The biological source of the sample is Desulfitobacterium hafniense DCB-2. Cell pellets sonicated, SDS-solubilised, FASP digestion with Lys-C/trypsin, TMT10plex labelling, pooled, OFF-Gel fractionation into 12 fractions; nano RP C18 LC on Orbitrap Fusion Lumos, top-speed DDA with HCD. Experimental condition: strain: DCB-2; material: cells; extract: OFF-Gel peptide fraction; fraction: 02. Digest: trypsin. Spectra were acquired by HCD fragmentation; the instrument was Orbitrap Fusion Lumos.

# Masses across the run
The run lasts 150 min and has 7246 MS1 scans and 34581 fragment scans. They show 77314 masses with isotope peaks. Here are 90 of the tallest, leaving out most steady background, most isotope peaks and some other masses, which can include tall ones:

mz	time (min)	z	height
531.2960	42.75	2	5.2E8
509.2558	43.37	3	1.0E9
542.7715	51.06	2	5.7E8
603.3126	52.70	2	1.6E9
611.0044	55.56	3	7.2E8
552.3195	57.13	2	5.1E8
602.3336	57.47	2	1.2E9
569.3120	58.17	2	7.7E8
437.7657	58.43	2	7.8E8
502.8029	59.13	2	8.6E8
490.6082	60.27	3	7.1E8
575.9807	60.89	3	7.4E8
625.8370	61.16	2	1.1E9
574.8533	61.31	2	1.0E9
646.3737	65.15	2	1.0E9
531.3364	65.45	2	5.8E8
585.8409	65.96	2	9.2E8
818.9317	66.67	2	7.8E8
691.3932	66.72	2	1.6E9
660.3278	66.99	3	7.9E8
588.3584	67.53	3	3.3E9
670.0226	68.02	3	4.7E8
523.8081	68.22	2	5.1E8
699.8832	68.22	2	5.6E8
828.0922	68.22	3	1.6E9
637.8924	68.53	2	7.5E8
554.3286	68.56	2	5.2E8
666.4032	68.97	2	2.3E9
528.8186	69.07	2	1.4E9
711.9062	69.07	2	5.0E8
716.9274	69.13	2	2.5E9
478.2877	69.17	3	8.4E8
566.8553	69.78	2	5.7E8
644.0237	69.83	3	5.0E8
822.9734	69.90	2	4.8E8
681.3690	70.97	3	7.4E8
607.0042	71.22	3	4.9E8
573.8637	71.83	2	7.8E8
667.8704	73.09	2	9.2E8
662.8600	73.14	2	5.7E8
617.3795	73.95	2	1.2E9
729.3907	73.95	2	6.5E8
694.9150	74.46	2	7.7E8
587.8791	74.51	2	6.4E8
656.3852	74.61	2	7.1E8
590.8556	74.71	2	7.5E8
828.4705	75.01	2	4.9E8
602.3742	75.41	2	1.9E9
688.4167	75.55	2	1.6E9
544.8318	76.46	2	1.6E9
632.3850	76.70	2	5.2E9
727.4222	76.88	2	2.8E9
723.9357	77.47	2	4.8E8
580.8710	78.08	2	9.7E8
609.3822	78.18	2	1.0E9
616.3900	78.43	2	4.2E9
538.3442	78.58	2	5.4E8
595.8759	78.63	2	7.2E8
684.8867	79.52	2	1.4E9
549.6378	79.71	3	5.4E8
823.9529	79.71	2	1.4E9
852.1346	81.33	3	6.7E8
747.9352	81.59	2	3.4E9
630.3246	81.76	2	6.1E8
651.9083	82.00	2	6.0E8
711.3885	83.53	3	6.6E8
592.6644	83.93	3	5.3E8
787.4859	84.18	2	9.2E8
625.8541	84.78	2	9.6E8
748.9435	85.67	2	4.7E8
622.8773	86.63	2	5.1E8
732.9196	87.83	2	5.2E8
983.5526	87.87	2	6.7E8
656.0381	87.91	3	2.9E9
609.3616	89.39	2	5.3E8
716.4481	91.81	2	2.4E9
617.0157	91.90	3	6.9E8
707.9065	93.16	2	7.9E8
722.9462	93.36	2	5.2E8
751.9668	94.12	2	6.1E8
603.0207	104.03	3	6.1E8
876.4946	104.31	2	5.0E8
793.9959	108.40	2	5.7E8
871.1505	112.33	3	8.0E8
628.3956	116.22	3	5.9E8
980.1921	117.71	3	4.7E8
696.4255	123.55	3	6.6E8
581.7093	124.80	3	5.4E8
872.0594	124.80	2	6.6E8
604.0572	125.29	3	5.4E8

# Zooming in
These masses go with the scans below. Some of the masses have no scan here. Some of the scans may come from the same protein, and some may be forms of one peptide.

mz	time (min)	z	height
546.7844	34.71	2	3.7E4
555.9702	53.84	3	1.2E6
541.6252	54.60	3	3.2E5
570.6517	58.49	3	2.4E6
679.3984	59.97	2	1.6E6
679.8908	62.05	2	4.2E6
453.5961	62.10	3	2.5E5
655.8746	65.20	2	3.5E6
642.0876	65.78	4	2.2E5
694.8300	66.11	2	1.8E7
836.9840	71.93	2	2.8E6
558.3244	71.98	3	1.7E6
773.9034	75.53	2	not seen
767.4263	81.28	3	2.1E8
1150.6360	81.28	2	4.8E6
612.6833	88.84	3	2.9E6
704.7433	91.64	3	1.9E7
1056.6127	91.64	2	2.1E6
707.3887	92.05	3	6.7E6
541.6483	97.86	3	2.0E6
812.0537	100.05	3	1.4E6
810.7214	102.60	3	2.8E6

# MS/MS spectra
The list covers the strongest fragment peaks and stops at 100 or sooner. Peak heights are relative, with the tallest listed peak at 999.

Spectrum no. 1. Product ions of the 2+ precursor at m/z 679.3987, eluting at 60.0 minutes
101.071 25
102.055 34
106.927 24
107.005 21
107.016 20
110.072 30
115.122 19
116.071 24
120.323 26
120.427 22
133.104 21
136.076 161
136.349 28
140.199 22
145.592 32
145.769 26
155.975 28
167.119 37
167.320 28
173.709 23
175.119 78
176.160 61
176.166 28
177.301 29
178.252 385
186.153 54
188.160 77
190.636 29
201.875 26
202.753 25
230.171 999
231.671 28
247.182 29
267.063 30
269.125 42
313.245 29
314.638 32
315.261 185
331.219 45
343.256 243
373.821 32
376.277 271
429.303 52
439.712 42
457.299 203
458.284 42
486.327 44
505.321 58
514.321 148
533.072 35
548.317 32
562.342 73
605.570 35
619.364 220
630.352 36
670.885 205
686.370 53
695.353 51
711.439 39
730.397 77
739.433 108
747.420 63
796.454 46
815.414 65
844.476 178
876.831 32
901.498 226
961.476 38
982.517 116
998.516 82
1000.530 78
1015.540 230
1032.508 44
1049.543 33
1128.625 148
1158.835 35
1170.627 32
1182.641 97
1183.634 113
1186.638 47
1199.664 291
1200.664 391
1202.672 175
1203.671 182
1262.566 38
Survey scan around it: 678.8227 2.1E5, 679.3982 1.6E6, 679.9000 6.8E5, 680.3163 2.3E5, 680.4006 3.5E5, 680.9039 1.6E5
Interpretation: [TMT6plex]-LNGPQGGEK[TMT6plex]
Chance of being right: 99%
Assignments:
m/z 101.071: Q immonium
m/z 102.055: E immonium
m/z 230.171: intact tag
m/z 269.125: int. NGP
m/z 315.261: a1
m/z 343.256: b1
m/z 376.277: y1
m/z 429.303: a2
m/z 457.299: b2
m/z 486.327: a3
m/z 505.321: y2
m/z 514.321: b3
m/z 562.342: y3
m/z 619.364: y4
m/z 670.885: p-NH3++
m/z 711.439: a5
m/z 730.397: y5-NH3
m/z 739.433: b5
m/z 747.420: y5
m/z 796.454: b6
m/z 844.476: y6
m/z 901.498: y7
m/z 982.517: b8
m/z 998.516: y8-NH3
m/z 1015.540: y8

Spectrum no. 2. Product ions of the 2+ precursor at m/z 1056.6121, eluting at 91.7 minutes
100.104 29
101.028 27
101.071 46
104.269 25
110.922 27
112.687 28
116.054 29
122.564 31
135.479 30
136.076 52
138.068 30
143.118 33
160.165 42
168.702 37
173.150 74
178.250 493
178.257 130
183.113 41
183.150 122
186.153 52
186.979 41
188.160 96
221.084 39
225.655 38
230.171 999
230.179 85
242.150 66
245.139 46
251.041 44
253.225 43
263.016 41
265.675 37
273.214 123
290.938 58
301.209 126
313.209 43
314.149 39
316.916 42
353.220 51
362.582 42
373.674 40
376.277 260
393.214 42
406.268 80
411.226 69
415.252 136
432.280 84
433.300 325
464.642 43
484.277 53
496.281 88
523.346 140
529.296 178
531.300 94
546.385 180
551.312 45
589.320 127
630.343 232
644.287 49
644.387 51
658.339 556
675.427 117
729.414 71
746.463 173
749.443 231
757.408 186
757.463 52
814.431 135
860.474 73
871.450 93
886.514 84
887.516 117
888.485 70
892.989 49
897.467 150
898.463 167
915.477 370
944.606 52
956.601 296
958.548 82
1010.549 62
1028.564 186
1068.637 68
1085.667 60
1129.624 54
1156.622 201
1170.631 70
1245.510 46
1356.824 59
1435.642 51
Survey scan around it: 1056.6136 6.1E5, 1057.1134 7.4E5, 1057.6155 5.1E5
Interpretation: [TMT6plex]-ANNEVGTIQPIAEIGK[TMT6plex]
Chance of being right: 99%
Assignments:
m/z 101.071: Q immonium
m/z 230.171: intact tag
m/z 242.150: int. IQ
m/z 273.214: a1
m/z 301.209: b1
m/z 376.277: y1
m/z 411.226: int. PIAE
m/z 415.252: b2
m/z 433.300: y2
m/z 529.296: b3
m/z 546.385: y3
m/z 630.343: a4
m/z 658.339: b4
m/z 675.427: y4
m/z 729.414: a5
m/z 746.463: y5
m/z 757.408: b5
m/z 814.431: b6
m/z 897.467: b7-H2O
m/z 898.463: b7-H2O M+1
m/z 915.477: b7
m/z 956.601: y7
m/z 1010.549: b8-H2O
m/z 1028.564: b8
m/z 1156.622: b9

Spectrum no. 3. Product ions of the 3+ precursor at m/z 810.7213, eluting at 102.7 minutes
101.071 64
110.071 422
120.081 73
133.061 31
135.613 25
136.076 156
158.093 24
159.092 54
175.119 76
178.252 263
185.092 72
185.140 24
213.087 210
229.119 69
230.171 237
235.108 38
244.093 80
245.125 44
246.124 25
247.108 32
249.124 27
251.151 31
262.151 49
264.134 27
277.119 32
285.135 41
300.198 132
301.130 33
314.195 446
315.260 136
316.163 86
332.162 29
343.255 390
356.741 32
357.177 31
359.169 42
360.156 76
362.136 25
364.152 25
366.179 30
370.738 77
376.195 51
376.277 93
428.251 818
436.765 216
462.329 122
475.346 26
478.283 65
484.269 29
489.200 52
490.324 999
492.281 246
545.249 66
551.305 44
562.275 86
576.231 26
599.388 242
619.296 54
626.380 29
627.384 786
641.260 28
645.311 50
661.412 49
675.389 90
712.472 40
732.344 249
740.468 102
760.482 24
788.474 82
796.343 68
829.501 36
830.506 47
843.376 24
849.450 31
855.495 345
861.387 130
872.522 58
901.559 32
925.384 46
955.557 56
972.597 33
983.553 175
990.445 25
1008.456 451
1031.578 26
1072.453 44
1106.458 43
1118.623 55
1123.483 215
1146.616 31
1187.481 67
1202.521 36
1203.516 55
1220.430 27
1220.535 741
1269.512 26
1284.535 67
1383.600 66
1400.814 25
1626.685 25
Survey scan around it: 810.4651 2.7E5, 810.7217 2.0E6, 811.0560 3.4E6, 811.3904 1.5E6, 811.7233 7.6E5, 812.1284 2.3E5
Interpretation: [TMT6plex]-LFHIDQYPDFESM[Oxidation]WNSR
Chance of being right: 99%
Assignments:
m/z 101.071: Q immonium
m/z 110.071: H immonium
m/z 120.081: F immonium
m/z 136.076: Y immonium
m/z 158.093: y1-NH3
m/z 159.092: W immonium
m/z 175.119: y1
m/z 185.092: int. PD-CO
m/z 213.087: int. PD
m/z 229.119: int. ID
m/z 230.171: intact tag
m/z 244.093: int. DQ
m/z 245.125: y2-NH3
m/z 249.124: int. FE-CO
m/z 251.151: int. HI
m/z 262.151: y2
m/z 277.119: int. FE
m/z 285.135: int. FH
m/z 301.130: int. WN
m/z 314.195: b3++
m/z 315.260: a1
m/z 343.255: b1
m/z 357.177: int. IDQ
m/z 359.169: y3-NH3
m/z 360.156: int. PDF
m/z 364.152: int. FES
m/z 366.179: int. HID
m/z 370.738: b4++
m/z 376.195: y3
m/z 428.251: b5++
m/z 462.329: a2
m/z 489.200: int. PDFE
m/z 490.324: b2
m/z 492.281: b6++
m/z 545.249: y4-NH3
m/z 562.275: y4
m/z 576.231: int. PDFES
m/z 599.388: a3
m/z 627.384: b3
m/z 645.311: y5-CH4SO
m/z 712.472: a4
m/z 732.344: y6-CH4SO
m/z 740.468: b4
m/z 796.343: y6
m/z 855.495: b5
m/z 861.387: y7-CH4SO
m/z 925.384: y7
m/z 955.557: a6
m/z 983.553: b6
m/z 1008.456: y8-CH4SO
m/z 1072.453: y8
m/z 1118.623: a7
m/z 1123.483: y9-CH4SO
m/z 1146.616: b7
m/z 1187.481: y9
m/z 1220.535: y10-CH4SO
m/z 1284.535: y10
m/z 1383.600: y11-CH4SO
m/z 1626.685: y13-CH4SO

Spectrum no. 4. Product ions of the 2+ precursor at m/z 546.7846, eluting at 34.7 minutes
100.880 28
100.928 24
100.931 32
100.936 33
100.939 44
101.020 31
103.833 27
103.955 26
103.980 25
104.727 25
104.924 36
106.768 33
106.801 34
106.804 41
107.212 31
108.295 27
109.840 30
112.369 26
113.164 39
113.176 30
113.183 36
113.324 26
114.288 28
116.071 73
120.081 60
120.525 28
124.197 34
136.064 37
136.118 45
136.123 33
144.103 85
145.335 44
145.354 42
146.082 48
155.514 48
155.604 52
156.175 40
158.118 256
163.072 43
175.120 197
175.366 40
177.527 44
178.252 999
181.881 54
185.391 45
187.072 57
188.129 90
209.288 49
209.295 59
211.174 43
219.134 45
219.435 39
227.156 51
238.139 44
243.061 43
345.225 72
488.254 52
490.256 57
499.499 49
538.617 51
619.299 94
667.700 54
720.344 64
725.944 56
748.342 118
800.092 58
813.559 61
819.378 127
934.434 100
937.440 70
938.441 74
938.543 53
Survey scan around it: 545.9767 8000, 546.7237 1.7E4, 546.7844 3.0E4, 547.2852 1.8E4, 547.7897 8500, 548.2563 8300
Interpretation: [TMT6plex]-MEEEAVR
Chance of being right: 90%
Assignments:
m/z 175.120: y1
m/z 345.225: y3
m/z 490.256: b2
m/z 619.299: b3
m/z 720.344: a4
m/z 748.342: b4
m/z 819.378: b5

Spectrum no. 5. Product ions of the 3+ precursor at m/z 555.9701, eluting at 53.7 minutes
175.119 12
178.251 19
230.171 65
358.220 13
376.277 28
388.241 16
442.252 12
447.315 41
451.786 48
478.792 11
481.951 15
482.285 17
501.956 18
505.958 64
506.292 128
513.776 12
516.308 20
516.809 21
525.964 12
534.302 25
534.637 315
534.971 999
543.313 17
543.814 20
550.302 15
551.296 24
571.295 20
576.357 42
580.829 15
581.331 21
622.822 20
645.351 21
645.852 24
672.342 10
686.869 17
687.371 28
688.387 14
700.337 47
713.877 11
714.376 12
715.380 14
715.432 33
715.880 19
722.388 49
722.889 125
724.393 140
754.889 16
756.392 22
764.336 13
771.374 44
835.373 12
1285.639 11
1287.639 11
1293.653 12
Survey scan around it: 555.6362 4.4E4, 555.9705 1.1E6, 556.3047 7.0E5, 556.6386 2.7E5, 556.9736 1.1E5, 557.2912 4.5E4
Interpretation: [TMT6plex]-M[Oxidation]EEEAVREAK[TMT6plex]
Chance of being right: 90%
Assignments:
m/z 230.171: intact tag
m/z 358.220: y4-NH3++
m/z 376.277: y1
m/z 442.252: b2-CH4SO
m/z 447.315: y2
m/z 451.786: y6++
m/z 516.308: y7++
m/z 516.809: y7++ M+1
m/z 534.637: p-CH4SO+++
m/z 571.295: b3-CH4SO
m/z 576.357: y3
m/z 580.829: y8++
m/z 581.331: y8++ M+1
m/z 645.351: y9++
m/z 645.852: y9++ M+1
m/z 700.337: b4-CH4SO
m/z 715.432: y4-NH3
m/z 764.336: b4
m/z 771.374: b5-CH4SO
m/z 835.373: b5

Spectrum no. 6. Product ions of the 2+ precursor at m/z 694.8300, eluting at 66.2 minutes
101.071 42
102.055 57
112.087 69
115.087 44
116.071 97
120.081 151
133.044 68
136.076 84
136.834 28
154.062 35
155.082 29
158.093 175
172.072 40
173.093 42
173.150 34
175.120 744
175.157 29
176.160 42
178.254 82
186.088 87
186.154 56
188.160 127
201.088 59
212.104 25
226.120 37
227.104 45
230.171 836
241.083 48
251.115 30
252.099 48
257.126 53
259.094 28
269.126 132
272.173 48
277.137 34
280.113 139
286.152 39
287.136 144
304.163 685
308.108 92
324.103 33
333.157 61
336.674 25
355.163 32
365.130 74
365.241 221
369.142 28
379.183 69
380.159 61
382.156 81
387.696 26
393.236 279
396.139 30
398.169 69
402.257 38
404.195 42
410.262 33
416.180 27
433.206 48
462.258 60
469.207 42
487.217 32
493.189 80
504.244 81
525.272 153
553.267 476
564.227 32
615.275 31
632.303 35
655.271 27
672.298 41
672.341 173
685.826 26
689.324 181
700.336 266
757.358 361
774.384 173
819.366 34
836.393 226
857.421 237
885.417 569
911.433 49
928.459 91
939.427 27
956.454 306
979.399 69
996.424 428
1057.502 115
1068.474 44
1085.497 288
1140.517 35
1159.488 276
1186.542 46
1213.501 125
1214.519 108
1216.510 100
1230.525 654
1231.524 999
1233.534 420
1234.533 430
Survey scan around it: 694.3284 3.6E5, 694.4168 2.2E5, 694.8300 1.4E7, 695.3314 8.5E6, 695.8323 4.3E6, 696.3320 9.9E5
Interpretation: [TMT6plex]-YC[Carbamidomethyl]FGQAEER
Chance of being right: 99%
Assignments:
m/z 101.071: Q immonium
m/z 102.055: E immonium
m/z 112.087: R-NH3 immonium
m/z 120.081: F immonium
m/z 133.044: C(cam) immonium
m/z 136.076: Y immonium
m/z 158.093: y1-NH3
m/z 173.093: int. AE-CO
m/z 175.120: y1
m/z 186.088: int. GQ
m/z 201.088: int. AE
m/z 230.171: intact tag
m/z 241.083: int. EE-H2O
m/z 257.126: int. GQA
m/z 259.094: int. EE
m/z 280.113: int. C[Carbamidomethyl]F-CO
m/z 286.152: y2-H2O
m/z 287.136: y2-NH3
m/z 304.163: y2
m/z 308.108: int. C[Carbamidomethyl]F
m/z 333.157: int. FGQ
m/z 365.130: int. C[Carbamidomethyl]FG
m/z 365.241: a1
m/z 393.236: b1
m/z 404.195: int. FGQA
m/z 416.180: y3-NH3
m/z 433.206: y3
m/z 487.217: y4-NH3
m/z 493.189: int. C[Carbamidomethyl]FGQ
m/z 504.244: y4
m/z 525.272: a2
m/z 553.267: b2
m/z 615.275: y5-NH3
m/z 632.303: y5
m/z 672.298: y6-NH3
m/z 672.341: a3
m/z 685.826: p-H2O++
m/z 689.324: y6
m/z 700.336: b3
m/z 757.358: b4
m/z 819.366: y7-NH3
m/z 836.393: y7
m/z 857.421: a5
m/z 885.417: b5
m/z 928.459: a6
m/z 939.427: b6-NH3
m/z 956.454: b6
m/z 979.399: y8-NH3
m/z 996.424: y8
m/z 1057.502: a7
m/z 1068.474: b7-NH3
m/z 1085.497: b7

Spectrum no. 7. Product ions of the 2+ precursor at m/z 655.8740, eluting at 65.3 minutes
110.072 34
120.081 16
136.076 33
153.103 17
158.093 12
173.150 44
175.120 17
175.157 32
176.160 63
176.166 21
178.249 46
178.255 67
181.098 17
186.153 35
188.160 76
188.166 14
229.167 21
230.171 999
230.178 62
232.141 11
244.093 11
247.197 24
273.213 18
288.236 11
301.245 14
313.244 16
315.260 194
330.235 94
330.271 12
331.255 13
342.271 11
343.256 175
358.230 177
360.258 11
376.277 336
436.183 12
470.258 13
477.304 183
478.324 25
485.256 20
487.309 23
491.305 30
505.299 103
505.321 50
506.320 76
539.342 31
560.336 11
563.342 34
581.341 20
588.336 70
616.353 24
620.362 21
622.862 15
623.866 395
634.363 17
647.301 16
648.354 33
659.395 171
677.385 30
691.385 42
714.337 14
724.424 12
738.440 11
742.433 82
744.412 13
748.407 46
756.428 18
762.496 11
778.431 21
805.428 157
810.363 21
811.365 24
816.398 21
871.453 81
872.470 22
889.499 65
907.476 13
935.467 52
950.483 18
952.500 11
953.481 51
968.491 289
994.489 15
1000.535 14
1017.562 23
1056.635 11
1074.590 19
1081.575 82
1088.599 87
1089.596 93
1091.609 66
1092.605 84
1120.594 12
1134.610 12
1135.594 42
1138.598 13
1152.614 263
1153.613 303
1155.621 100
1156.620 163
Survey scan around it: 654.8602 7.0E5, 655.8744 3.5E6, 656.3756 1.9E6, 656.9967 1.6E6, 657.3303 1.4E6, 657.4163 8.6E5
Interpretation: [TMT6plex]-IYGGGQ[Deamidated]EK[TMT6plex]
Chance of being right: 99%
Assignments:
m/z 136.076: Y immonium
m/z 230.171: intact tag
m/z 244.093: int. GGQ[Deamidated]
m/z 315.260: a1
m/z 343.256: b1
m/z 376.277: y1
m/z 478.324: a2
m/z 487.309: y2-H2O
m/z 505.321: y2
m/z 506.320: b2
m/z 563.342: b3
m/z 616.353: y3-H2O
m/z 620.362: b4
m/z 634.363: y3
m/z 677.385: b5
m/z 691.385: y4
m/z 748.407: y5
m/z 805.428: y6
m/z 907.476: a7
m/z 935.467: b7
m/z 950.483: y7-H2O
m/z 968.491: y7

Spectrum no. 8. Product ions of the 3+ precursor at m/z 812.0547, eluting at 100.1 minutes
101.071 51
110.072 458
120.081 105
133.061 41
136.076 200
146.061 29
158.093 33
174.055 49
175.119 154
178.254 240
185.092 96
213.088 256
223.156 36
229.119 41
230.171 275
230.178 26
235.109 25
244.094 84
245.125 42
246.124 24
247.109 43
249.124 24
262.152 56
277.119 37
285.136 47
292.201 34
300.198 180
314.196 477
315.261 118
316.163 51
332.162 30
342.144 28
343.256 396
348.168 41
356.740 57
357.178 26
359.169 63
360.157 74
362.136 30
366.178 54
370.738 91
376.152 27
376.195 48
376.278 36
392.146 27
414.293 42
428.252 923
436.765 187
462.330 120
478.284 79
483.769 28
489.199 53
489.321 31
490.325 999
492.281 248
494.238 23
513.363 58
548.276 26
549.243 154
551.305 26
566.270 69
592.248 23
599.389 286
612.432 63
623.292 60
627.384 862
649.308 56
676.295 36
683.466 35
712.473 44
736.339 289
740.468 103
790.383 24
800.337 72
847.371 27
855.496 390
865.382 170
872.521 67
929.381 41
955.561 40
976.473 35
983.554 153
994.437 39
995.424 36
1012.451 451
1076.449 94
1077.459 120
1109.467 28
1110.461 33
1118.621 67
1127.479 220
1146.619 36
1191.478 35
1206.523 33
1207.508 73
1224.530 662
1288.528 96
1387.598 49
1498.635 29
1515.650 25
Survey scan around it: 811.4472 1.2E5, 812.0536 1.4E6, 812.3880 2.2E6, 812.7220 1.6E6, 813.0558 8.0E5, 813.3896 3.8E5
Compared with scan 3, the neutral mass is about 4.00 Da heavier. Recurring here: that scan's b5, b5++, b6, b6++, b7, y1, y2 and y3. Shifted by that mass: scan 3's y4 to 566.270, y6 to 800.337, y7 to 929.381, y8 to 1076.449, y9 to 1191.478.
Interpretation: [TMT6plex]-LFHIDQYPDFESM[Oxidation]W[Trp->Kynurenin]NSR
Chance of being right: 90%
Assignments:
m/z 101.071: Q immonium
m/z 110.072: H immonium
m/z 120.081: F immonium
m/z 136.076: Y immonium
m/z 158.093: y1-NH3
m/z 175.119: y1
m/z 185.092: int. PD-CO
m/z 213.088: int. PD
m/z 229.119: int. ID
m/z 230.171: intact tag
m/z 244.094: int. DQ
m/z 245.125: y2-NH3
m/z 249.124: int. FE-CO
m/z 262.152: y2
m/z 277.119: int. FE
m/z 285.136: int. FH
m/z 314.196: b3++
m/z 315.261: a1
m/z 343.256: b1
m/z 357.178: int. IDQ
m/z 359.169: y3-NH3
m/z 360.157: int. PDF
m/z 366.178: int. HID
m/z 370.738: b4++
m/z 376.152: int. YPD
m/z 376.195: y3
m/z 392.146: int. DFE
m/z 428.252: b5++
m/z 462.330: a2
m/z 483.769: b6-NH3++
m/z 489.199: int. PDFE
m/z 490.325: b2
m/z 492.281: b6++
m/z 494.238: int. HIDQ
m/z 549.243: y4-NH3
m/z 566.270: y4
m/z 599.389: a3
m/z 627.384: b3
m/z 649.308: y5-CH4SO
m/z 712.473: a4
m/z 736.339: y6-CH4SO
m/z 740.468: b4
m/z 800.337: y6
m/z 855.496: b5
m/z 865.382: y7-CH4SO
m/z 929.381: y7
m/z 955.561: a6
m/z 983.554: b6
m/z 1012.451: y8-CH4SO
m/z 1076.449: y8
m/z 1077.459: y8 M+1
m/z 1118.621: a7
m/z 1127.479: y9-CH4SO
m/z 1146.619: b7
m/z 1191.478: y9
m/z 1224.530: y10-CH4SO
m/z 1288.528: y10
m/z 1387.598: y11-CH4SO
m/z 1515.650: y12-CH4SO

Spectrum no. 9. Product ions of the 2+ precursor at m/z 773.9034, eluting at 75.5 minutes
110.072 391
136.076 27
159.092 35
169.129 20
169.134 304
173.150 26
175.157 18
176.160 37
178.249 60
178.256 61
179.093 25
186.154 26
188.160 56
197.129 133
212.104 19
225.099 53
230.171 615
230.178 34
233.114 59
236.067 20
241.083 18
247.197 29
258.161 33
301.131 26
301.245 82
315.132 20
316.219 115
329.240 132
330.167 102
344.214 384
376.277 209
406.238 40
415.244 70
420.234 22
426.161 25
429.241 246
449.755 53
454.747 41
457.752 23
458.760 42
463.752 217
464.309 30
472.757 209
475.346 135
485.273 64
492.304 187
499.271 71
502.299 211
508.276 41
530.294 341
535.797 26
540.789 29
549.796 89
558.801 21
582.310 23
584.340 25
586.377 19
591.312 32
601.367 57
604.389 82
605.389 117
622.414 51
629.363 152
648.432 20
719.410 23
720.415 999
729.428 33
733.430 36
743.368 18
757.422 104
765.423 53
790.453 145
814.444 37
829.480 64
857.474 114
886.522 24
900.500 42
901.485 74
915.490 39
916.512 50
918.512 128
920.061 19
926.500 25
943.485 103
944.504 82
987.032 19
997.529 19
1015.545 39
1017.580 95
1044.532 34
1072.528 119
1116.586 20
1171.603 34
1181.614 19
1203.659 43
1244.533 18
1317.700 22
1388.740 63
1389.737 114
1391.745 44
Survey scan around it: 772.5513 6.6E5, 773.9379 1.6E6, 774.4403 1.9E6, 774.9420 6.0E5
Interpretation: [TMT6plex]-VYLDHSATTPVD
Chance of being right: 99%
Assignments:
m/z 110.072: H immonium
m/z 136.076: Y immonium
m/z 230.171: intact tag
m/z 233.114: y2
m/z 301.245: a1
m/z 329.240: b1
m/z 330.167: y3
m/z 463.752: b6-H2O++
m/z 464.309: a2
m/z 472.757: b6++
m/z 492.304: b2
m/z 499.271: b7-H2O++
m/z 508.276: b7++
m/z 549.796: b8-H2O++
m/z 558.801: b8++
m/z 605.389: b3
m/z 720.415: b4
m/z 829.480: a5
m/z 857.474: b5
m/z 916.512: a6
m/z 926.500: b6-H2O
m/z 944.504: b6
m/z 997.529: b7-H2O
m/z 1015.545: b7
m/z 1116.586: b8

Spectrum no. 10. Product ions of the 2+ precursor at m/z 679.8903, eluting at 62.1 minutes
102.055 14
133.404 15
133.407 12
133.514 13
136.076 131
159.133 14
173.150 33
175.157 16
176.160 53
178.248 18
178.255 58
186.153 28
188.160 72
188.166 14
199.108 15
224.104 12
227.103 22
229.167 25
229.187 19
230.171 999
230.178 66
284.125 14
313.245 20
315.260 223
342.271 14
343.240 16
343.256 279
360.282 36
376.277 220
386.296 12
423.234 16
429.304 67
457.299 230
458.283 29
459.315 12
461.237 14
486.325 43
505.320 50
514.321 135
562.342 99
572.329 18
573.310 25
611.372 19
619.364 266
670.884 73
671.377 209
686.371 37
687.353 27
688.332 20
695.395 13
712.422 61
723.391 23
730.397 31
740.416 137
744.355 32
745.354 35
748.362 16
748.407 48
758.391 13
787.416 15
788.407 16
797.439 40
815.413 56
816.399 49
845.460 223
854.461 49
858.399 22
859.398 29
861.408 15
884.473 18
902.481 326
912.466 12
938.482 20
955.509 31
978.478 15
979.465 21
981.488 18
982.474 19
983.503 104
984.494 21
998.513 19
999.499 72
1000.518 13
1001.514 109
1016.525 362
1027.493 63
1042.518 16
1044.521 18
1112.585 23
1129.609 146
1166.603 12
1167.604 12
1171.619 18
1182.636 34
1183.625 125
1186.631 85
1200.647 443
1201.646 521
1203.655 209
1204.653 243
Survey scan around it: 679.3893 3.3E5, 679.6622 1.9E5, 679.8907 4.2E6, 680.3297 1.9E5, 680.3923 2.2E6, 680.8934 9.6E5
Against scan 1, this peptide measures about 0.98 Da heavier. The peaks in common include scan 1's b1, b2, b3, y1, y2, y3 and y4. Moved by the same mass: that scan's b5 to 740.416, b6 to 797.439, b8 to 983.503, y5 to 748.407, y6 to 845.460.
Interpretation: [TMT6plex]-LNGPQ[Deamidated]GGEK[TMT6plex]
Chance of being right: 99%
Assignments:
m/z 102.055: E immonium
m/z 199.108: int. PQ[Deamidated]-CO
m/z 227.103: int. PQ[Deamidated]
m/z 230.171: intact tag
m/z 284.125: int. GPQ[Deamidated]
m/z 315.260: a1
m/z 343.256: b1
m/z 376.277: y1
m/z 423.234: y6++
m/z 429.304: a2
m/z 457.299: b2
m/z 486.325: a3
m/z 505.320: y2
m/z 514.321: b3
m/z 562.342: y3
m/z 611.372: b4
m/z 619.364: y4
m/z 670.884: p-H2O++
m/z 671.377: p-NH3++
m/z 712.422: a5
m/z 723.391: b5-NH3
m/z 730.397: y5-H2O
m/z 740.416: b5
m/z 748.407: y5
m/z 797.439: b6
m/z 845.460: y6
m/z 854.461: b7
m/z 884.473: y7-H2O
m/z 902.481: y7
m/z 955.509: a8
m/z 983.503: b8
m/z 998.513: y8-H2O
m/z 999.499: y8-NH3
m/z 1016.525: y8

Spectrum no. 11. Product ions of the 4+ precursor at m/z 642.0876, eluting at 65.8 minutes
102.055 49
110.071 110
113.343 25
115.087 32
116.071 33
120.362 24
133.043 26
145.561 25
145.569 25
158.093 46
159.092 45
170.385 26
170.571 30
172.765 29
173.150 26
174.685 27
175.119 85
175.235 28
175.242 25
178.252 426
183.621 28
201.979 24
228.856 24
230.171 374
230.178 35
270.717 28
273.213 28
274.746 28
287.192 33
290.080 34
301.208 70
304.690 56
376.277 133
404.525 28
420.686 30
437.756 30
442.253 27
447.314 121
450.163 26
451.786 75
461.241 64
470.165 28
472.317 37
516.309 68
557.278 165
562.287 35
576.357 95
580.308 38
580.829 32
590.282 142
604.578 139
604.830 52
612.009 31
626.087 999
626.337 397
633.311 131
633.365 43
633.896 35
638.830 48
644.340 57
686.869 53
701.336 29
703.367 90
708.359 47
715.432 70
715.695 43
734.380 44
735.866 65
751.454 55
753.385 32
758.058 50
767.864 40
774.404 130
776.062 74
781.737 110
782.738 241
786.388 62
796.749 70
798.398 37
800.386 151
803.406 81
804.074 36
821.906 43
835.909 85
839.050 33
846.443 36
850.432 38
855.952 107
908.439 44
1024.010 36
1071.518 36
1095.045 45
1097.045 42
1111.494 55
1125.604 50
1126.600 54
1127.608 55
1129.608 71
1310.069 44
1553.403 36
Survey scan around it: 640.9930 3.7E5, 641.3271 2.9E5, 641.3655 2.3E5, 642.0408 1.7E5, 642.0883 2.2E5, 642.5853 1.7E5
Compared with scan 5, the neutral mass is about 899.43 Da heavier. The peaks in common include that scan's y1, y2, y3, y6++, y7++ and y8++.
Interpretation: [TMT6plex]-AC[Carbamidomethyl]ELAAQRM[Oxidation]EEEAVREAK[TMT6plex]
Chance of being right: 99%
Assignments:
m/z 102.055: E immonium
m/z 133.043: C(cam) immonium
m/z 230.171: intact tag
m/z 273.213: a1
m/z 301.208: b1
m/z 376.277: y1
m/z 447.314: y2
m/z 451.786: y6++
m/z 461.241: b2
m/z 516.309: y7++
m/z 562.287: a3
m/z 576.357: y3
m/z 580.829: y8++
m/z 590.282: b3
m/z 626.087: p-CH4SO++++
m/z 626.337: p-CH4SO++++ M+1
m/z 703.367: b4
m/z 715.432: y4-NH3
m/z 767.864: b11++
m/z 774.404: b5
m/z 908.439: b14-H2O++
m/z 1129.608: b8

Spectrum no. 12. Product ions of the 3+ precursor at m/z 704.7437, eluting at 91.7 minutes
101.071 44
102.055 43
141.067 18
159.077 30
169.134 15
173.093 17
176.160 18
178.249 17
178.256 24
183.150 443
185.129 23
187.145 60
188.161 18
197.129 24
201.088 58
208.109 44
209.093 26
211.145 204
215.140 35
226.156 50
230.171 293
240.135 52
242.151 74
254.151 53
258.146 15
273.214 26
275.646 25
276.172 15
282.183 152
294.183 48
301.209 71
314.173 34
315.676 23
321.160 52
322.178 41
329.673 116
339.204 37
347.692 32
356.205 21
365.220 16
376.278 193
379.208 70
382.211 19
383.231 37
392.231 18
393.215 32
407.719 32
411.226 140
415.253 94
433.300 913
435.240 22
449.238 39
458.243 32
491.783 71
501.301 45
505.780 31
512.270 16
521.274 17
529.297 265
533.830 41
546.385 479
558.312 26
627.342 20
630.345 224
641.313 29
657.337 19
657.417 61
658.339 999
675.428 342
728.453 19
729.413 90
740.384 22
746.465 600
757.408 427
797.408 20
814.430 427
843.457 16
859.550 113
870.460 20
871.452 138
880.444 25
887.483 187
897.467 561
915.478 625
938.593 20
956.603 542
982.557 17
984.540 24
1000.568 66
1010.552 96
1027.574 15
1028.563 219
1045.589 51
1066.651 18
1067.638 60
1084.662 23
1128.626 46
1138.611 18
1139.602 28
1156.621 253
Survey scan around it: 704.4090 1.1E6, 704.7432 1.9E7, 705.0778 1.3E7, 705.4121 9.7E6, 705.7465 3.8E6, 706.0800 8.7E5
Same neutral mass as scan 2, in a different charge state and at about the same time. Shared peaks include scan 2's b8, b9, y1, y2, y3, y4, y5 and y7.
Interpretation: [TMT6plex]-ANNEVGTIQPIAEIGK[TMT6plex]
Chance of being right: 99%
Assignments:
m/z 101.071: Q immonium
m/z 102.055: E immonium
m/z 141.067: int. GT-H2O
m/z 159.077: int. GT
m/z 173.093: int. AE-CO
m/z 183.150: int. PI-CO
m/z 185.129: int. IA
m/z 187.145: int. TI-CO
m/z 197.129: int. TI-H2O
m/z 201.088: int. AE
m/z 211.145: int. PI
m/z 215.140: int. TI
m/z 230.171: intact tag
m/z 240.135: int. VGT-H2O
m/z 242.151: int. IQ
m/z 258.146: int. VGT
m/z 273.214: a1
m/z 282.183: int. PIA
m/z 301.209: b1
m/z 314.173: int. IAE
m/z 339.204: int. IQP
m/z 365.220: y5-NH3++
m/z 376.278: y1
m/z 411.226: int. PIAE
m/z 415.253: b2
m/z 433.300: y2
m/z 501.301: a3
m/z 512.270: b3-NH3
m/z 529.297: b3
m/z 533.830: y8-H2O++
m/z 546.385: y3
m/z 630.345: a4
m/z 641.313: b4-NH3
m/z 657.417: y4-H2O
m/z 658.339: b4
m/z 675.428: y4
m/z 728.453: y5-H2O
m/z 729.413: a5
m/z 740.384: b5-NH3
m/z 746.465: y5
m/z 757.408: b5
m/z 797.408: b6-NH3
m/z 814.430: b6
m/z 859.550: y6
m/z 887.483: a7
m/z 897.467: b7-H2O
m/z 915.478: b7
m/z 938.593: y7-H2O
m/z 956.603: y7
m/z 1000.568: a8
m/z 1010.552: b8-H2O
m/z 1028.563: b8
m/z 1066.651: y8-H2O
m/z 1067.638: y8-NH3
m/z 1084.662: y8
m/z 1128.626: a9
m/z 1138.611: b9-H2O
m/z 1139.602: b9-NH3
m/z 1156.621: b9

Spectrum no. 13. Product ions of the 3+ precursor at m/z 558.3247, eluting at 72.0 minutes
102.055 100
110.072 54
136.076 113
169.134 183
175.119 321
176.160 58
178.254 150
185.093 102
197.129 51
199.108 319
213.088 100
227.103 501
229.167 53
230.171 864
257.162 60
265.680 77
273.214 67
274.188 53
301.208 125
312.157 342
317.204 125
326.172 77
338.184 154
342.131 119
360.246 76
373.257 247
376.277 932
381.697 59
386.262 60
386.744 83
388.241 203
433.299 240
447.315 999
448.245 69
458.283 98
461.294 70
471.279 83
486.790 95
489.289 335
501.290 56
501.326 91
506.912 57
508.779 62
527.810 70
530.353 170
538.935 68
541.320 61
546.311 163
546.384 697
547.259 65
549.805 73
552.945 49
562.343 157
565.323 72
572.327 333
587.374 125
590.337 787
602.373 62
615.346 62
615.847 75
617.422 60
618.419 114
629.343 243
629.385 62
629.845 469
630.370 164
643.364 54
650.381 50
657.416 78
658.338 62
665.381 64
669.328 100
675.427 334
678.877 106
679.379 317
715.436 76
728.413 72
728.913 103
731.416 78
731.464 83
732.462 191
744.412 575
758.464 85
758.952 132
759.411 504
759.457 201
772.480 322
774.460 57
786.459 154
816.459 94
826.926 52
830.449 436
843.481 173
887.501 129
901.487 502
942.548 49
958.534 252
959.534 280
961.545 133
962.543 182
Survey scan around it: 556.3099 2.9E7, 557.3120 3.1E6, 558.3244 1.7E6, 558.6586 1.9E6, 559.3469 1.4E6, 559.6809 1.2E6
Interpretation: [TMT6plex]-SATTPVDPEVAK[TMT6plex]
Chance of being right: 99%
Assignments:
m/z 102.055: E immonium
m/z 230.171: intact tag
m/z 312.157: int. PVD
m/z 317.204: b1
m/z 326.172: int. PEV
m/z 342.131: int. DPE
m/z 360.246: a2
m/z 376.277: y1
m/z 386.744: y5++
m/z 388.241: b2
m/z 447.315: y2
m/z 461.294: a3
m/z 471.279: b3-H2O
m/z 489.289: b3
m/z 546.384: y3
m/z 562.343: a4
m/z 572.327: b4-H2O
m/z 590.337: b4
m/z 643.364: y10++
m/z 657.416: y4-H2O
m/z 675.427: y4
m/z 758.464: a6
m/z 772.480: y5
m/z 786.459: b6
m/z 887.501: y6
m/z 901.487: b7

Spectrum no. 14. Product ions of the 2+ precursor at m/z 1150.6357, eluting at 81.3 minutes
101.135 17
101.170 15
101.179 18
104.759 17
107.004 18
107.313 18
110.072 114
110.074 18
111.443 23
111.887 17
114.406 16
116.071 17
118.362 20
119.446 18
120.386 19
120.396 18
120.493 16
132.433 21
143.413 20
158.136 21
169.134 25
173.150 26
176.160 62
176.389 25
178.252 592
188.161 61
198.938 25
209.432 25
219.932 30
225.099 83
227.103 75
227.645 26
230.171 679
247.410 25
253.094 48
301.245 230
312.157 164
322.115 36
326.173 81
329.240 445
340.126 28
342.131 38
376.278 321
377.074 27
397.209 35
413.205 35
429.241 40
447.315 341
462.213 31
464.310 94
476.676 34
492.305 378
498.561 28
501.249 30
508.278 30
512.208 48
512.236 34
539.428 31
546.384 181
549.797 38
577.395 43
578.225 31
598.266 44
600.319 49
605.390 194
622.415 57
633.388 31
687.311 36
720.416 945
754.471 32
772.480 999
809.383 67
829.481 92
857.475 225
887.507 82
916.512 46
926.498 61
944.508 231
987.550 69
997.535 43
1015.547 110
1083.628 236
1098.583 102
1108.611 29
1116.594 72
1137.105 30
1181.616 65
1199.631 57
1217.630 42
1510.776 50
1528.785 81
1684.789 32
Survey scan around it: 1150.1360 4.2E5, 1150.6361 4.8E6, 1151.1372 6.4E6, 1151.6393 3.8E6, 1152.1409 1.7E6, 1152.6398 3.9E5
Against scan 13, the neutral mass is about 627.30 Da heavier. The peaks in common include scan 13's y1, y2, y3, y5 and y6. Moved by the same mass: scan 13's b1 to 944.508 (b6 here), b2 to 1015.547 (b7 here), b3 to 1116.594 (b8 here), b7 to 1528.785 (b12 here).
Interpretation: [TMT6plex]-VYLDHSATTPVDPEVAK[TMT6plex]
Chance of being right: 99%
Assignments:
m/z 110.072: H immonium
m/z 225.099: int. HS
m/z 227.103: int. PE
m/z 230.171: intact tag
m/z 253.094: int. DH
m/z 301.245: a1
m/z 312.157: int. PVD
m/z 322.115: int. DHS-H2O
m/z 326.173: int. PEV
m/z 329.240: b1
m/z 340.126: int. DHS
m/z 342.131: int. DPE
m/z 376.278: y1
m/z 397.209: int. PEVA
m/z 413.205: int. TPVD
m/z 447.315: y2
m/z 464.310: a2
m/z 492.305: b2
m/z 546.384: y3
m/z 549.797: b8-H2O++
m/z 577.395: a3
m/z 600.319: b9-H2O++
m/z 605.390: b3
m/z 720.416: b4
m/z 754.471: y5-H2O
m/z 772.480: y5
m/z 829.481: a5
m/z 857.475: b5
m/z 887.507: y6
m/z 916.512: a6
m/z 926.498: b6-H2O
m/z 944.508: b6
m/z 987.550: a7
m/z 997.535: b7-H2O
m/z 1015.547: b7
m/z 1083.628: y8
m/z 1098.583: b8-H2O
m/z 1116.594: b8
m/z 1199.631: b9-H2O
m/z 1510.776: b12-H2O
m/z 1528.785: b12

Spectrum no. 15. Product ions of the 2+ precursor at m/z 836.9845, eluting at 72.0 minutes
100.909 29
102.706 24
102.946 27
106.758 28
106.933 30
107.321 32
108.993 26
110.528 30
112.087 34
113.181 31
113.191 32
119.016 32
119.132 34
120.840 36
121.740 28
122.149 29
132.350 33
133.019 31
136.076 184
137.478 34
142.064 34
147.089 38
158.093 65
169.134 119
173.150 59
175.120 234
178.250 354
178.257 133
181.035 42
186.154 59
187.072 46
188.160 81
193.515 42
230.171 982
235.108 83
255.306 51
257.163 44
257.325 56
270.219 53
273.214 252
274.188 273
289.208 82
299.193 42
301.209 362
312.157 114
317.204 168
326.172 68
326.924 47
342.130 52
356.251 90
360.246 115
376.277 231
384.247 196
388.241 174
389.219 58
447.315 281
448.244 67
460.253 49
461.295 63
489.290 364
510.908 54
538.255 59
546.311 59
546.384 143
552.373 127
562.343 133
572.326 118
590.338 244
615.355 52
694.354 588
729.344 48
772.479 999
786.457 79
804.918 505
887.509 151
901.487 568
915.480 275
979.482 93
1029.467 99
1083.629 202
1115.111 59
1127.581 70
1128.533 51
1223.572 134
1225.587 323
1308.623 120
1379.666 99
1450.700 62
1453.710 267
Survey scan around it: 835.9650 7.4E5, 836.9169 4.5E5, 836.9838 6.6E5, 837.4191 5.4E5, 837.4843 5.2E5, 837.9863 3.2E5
Same neutral mass as scan 13, at another charge and at about the same time. Recurring here: that scan's b4, b6, b7, y1, y2, y3, y5 and y6.
Interpretation: [TMT6plex]-SATTPVDPEVAK[TMT6plex]
Chance of being right: 99%
Assignments:
m/z 230.171: intact tag
m/z 289.208: a1
m/z 312.157: int. PVD
m/z 317.204: b1
m/z 326.172: int. PEV
m/z 342.130: int. DPE
m/z 360.246: a2
m/z 376.277: y1
m/z 388.241: b2
m/z 447.315: y2
m/z 461.295: a3
m/z 489.290: b3
m/z 538.255: int. PVDPE
m/z 546.384: y3
m/z 562.343: a4
m/z 572.326: b4-H2O
m/z 590.338: b4
m/z 772.479: y5
m/z 786.457: b6
m/z 887.509: y6
m/z 901.487: b7
m/z 1083.629: y8
m/z 1127.581: b9

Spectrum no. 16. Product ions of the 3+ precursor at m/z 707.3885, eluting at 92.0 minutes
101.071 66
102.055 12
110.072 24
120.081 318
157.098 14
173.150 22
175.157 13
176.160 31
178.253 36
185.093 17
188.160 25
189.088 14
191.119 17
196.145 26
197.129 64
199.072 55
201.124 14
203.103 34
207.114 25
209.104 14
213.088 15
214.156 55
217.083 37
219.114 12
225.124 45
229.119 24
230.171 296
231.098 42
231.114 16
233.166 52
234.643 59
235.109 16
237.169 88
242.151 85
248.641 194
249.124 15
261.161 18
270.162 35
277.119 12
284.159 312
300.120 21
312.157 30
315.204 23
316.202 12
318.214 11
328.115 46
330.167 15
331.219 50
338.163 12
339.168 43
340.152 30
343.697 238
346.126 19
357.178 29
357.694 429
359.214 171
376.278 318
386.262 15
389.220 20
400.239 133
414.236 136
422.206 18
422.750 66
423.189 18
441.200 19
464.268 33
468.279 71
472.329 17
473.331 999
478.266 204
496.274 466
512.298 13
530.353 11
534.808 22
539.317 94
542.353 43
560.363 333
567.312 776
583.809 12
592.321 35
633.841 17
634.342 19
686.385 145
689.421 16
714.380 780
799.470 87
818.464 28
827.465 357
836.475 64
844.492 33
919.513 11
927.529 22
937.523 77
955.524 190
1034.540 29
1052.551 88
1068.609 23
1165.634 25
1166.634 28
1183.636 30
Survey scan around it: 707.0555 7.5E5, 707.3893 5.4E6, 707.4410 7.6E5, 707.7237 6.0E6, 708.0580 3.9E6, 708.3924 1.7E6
Interpretation: [TMT6plex]-EHAFIQIDTEFSPK[TMT6plex]
Chance of being right: 99%
Assignments:
m/z 101.071: Q immonium
m/z 102.055: E immonium
m/z 110.072: H immonium
m/z 120.081: F immonium
m/z 157.098: int. SP-CO
m/z 185.093: int. SP
m/z 189.088: int. DT-CO
m/z 191.119: int. AF-CO
m/z 199.072: int. DT-H2O
m/z 201.124: int. ID-CO
m/z 203.103: int. TE-CO
m/z 207.114: int. FS-CO
m/z 209.104: int. HA
m/z 213.088: int. TE-H2O
m/z 214.156: int. IQ-CO
m/z 217.083: int. DT
m/z 219.114: int. AF
m/z 229.119: int. ID
m/z 230.171: intact tag
m/z 231.098: int. TE
m/z 233.166: int. FI-CO
m/z 235.109: int. FS
m/z 237.169: y2++
m/z 242.151: int. IQ
m/z 248.641: b2++
m/z 249.124: int. EF-CO
m/z 261.161: int. FI
m/z 277.119: int. EF
m/z 284.159: b3++
m/z 312.157: int. IDT-H2O
m/z 328.115: int. DTE-H2O
m/z 330.167: int. IDT
m/z 331.219: a1
m/z 346.126: int. DTE
m/z 357.178: int. QID
m/z 357.694: b4++
m/z 359.214: b1
m/z 376.278: y1
m/z 389.220: int. FIQ
m/z 414.236: b5++
m/z 468.279: a2
m/z 473.331: y2
m/z 478.266: b6++
m/z 496.274: b2
m/z 534.808: b7++
m/z 539.317: a3
m/z 542.353: y3-H2O
m/z 560.363: y3
m/z 567.312: b3
m/z 583.809: b8-NH3++
m/z 592.321: b8++
m/z 633.841: b9-H2O++
m/z 634.342: b9-H2O++ M+1
m/z 686.385: a4
m/z 689.421: y4-H2O
m/z 714.380: b4
m/z 799.470: a5
m/z 818.464: y5-H2O
m/z 827.465: b5
m/z 836.475: y5
m/z 919.513: y6-H2O
m/z 927.529: a6
m/z 937.523: y6
m/z 955.524: b6
m/z 1034.540: y7-H2O
m/z 1052.551: y7
m/z 1068.609: b7
m/z 1165.634: y8
m/z 1166.634: y8 M+1
m/z 1183.636: b8

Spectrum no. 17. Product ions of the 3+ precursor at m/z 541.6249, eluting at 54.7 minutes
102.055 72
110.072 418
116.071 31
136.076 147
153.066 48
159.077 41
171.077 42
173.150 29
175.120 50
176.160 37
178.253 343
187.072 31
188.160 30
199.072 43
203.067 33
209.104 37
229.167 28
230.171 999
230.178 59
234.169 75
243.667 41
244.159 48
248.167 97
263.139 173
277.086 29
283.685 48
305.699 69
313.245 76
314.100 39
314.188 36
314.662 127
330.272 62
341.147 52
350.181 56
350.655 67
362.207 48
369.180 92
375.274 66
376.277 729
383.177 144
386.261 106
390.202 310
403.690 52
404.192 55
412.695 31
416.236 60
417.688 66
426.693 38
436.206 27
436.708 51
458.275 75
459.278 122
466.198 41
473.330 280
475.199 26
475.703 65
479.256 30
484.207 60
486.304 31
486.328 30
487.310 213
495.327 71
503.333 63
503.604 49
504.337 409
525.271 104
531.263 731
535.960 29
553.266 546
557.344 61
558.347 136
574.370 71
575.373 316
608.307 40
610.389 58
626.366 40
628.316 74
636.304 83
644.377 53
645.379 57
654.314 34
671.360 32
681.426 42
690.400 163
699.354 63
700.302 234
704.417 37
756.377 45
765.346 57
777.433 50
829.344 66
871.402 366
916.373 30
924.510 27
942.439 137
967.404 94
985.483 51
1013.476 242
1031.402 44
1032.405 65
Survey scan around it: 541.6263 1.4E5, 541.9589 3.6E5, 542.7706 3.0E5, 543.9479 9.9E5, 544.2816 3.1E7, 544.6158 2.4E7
Interpretation: [TMT6plex]-GEDPAGDAAHK[TMT6plex]P
Chance of being right: 99%
Assignments:
m/z 102.055: E immonium
m/z 110.072: H immonium
m/z 116.071: y1
m/z 230.171: intact tag
m/z 305.699: y3++
m/z 341.147: int. DPAG
m/z 416.236: b2
m/z 473.330: y2
m/z 531.263: b3
m/z 610.389: y3
m/z 628.316: b4
m/z 671.360: a5
m/z 681.426: y4
m/z 699.354: b5
m/z 756.377: b6
m/z 871.402: b7
m/z 924.510: y7
m/z 942.439: b8
m/z 985.483: a9
m/z 1013.476: b9

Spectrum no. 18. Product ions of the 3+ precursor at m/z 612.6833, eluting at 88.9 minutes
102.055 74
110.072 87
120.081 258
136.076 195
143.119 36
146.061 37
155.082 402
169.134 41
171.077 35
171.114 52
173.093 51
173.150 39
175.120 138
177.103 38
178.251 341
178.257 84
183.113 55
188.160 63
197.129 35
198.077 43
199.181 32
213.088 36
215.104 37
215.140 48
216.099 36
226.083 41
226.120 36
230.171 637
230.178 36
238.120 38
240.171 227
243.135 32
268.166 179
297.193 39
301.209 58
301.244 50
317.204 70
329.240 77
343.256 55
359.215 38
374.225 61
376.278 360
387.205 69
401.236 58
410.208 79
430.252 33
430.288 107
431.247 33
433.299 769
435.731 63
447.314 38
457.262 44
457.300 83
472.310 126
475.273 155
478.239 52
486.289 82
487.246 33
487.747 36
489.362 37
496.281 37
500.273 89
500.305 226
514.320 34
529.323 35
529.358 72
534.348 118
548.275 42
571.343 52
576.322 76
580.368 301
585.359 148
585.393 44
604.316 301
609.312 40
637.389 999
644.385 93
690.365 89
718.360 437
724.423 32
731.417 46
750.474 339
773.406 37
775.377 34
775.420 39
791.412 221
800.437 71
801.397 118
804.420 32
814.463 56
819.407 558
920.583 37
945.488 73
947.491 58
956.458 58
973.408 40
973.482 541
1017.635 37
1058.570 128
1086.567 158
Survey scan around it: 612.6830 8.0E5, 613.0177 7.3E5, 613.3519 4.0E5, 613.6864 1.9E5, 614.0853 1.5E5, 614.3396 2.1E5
Interpretation: [TMT6plex]-SGTENTPGIIGFGK[TMT6plex]
Chance of being right: 99%
Assignments:
m/z 102.055: E immonium
m/z 120.081: F immonium
m/z 143.119: int. GI-CO
m/z 155.082: int. PG
m/z 171.114: int. GI
m/z 216.099: int. NT
m/z 230.171: intact tag
m/z 268.166: int. PGI
m/z 317.204: b1
m/z 374.225: b2
m/z 376.278: y1
m/z 433.299: y2
m/z 457.262: b3-H2O
m/z 475.273: b3
m/z 576.322: a4
m/z 580.368: y3
m/z 604.316: b4
m/z 637.389: y4
m/z 690.365: a5
m/z 718.360: b5
m/z 750.474: y5
m/z 791.412: a6
m/z 801.397: b6-H2O
m/z 819.407: b6
m/z 920.583: y7
m/z 945.488: a8
m/z 956.458: b8-NH3
m/z 973.482: b8
m/z 1017.635: y8
m/z 1058.570: a9
m/z 1086.567: b9

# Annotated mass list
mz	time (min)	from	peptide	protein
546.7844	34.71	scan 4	[TMT6plex]-MEEEAVR	iscS
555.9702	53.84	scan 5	[TMT6plex]-M[Oxidation]EEEAVREAK[TMT6plex]	iscS
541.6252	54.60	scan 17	[TMT6plex]-GEDPAGDAAHK[TMT6plex]P	Radical SAM domain protein (B8FTU8)
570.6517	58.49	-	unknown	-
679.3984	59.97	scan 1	[TMT6plex]-LNGPQGGEK[TMT6plex]	iscS
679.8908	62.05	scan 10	[TMT6plex]-LNGPQ[Deamidated]GGEK[TMT6plex]	iscS
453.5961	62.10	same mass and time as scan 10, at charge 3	[TMT6plex]-LNGPQ[Deamidated]GGEK[TMT6plex]	iscS
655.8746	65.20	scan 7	[TMT6plex]-IYGGGQ[Deamidated]EK[TMT6plex]	iscS
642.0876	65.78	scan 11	[TMT6plex]-AC[Carbamidomethyl]ELAAQRM[Oxidation]EEEAVREAK[TMT6plex]	iscS
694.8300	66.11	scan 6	[TMT6plex]-YC[Carbamidomethyl]FGQAEER	Radical SAM domain protein (B8FTU8)
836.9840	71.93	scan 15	[TMT6plex]-SATTPVDPEVAK[TMT6plex]	iscS
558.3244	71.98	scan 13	[TMT6plex]-SATTPVDPEVAK[TMT6plex]	iscS
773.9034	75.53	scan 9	[TMT6plex]-VYLDHSATTPVD	iscS
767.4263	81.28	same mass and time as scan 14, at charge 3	[TMT6plex]-VYLDHSATTPVDPEVAK[TMT6plex]	iscS
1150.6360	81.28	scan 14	[TMT6plex]-VYLDHSATTPVDPEVAK[TMT6plex]	iscS
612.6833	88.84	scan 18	[TMT6plex]-SGTENTPGIIGFGK[TMT6plex]	iscS
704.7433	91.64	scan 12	[TMT6plex]-ANNEVGTIQPIAEIGK[TMT6plex]	iscS
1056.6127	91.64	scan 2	[TMT6plex]-ANNEVGTIQPIAEIGK[TMT6plex]	iscS
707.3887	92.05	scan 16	[TMT6plex]-EHAFIQIDTEFSPK[TMT6plex]	Radical SAM domain protein (B8FTU8)
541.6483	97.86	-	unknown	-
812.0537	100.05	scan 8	[TMT6plex]-LFHIDQYPDFESM[Oxidation]W[Trp->Kynurenin]NSR	Radical SAM domain protein (B8FTU8)
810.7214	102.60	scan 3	[TMT6plex]-LFHIDQYPDFESM[Oxidation]WNSR	Radical SAM domain protein (B8FTU8)

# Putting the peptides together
- Scans 1, 2, 4, 5, 7, 9, 10, 11, 12, 13, 14, 15 and 18: 10 peptides of Cysteine desulfurase IscS (iscS, B8FQR1). These scans cover residues 4-20, 149-164, 224-231, 235-266 and 284-292 of its 400 residues.
- Scans 3, 6, 8, 16 and 17: 4 peptides of Radical SAM domain protein (Dhaf_4182, B8FTU8). These scans cover residues 242-250, 265-276, 302-318 and 351-364 of its 367 residues.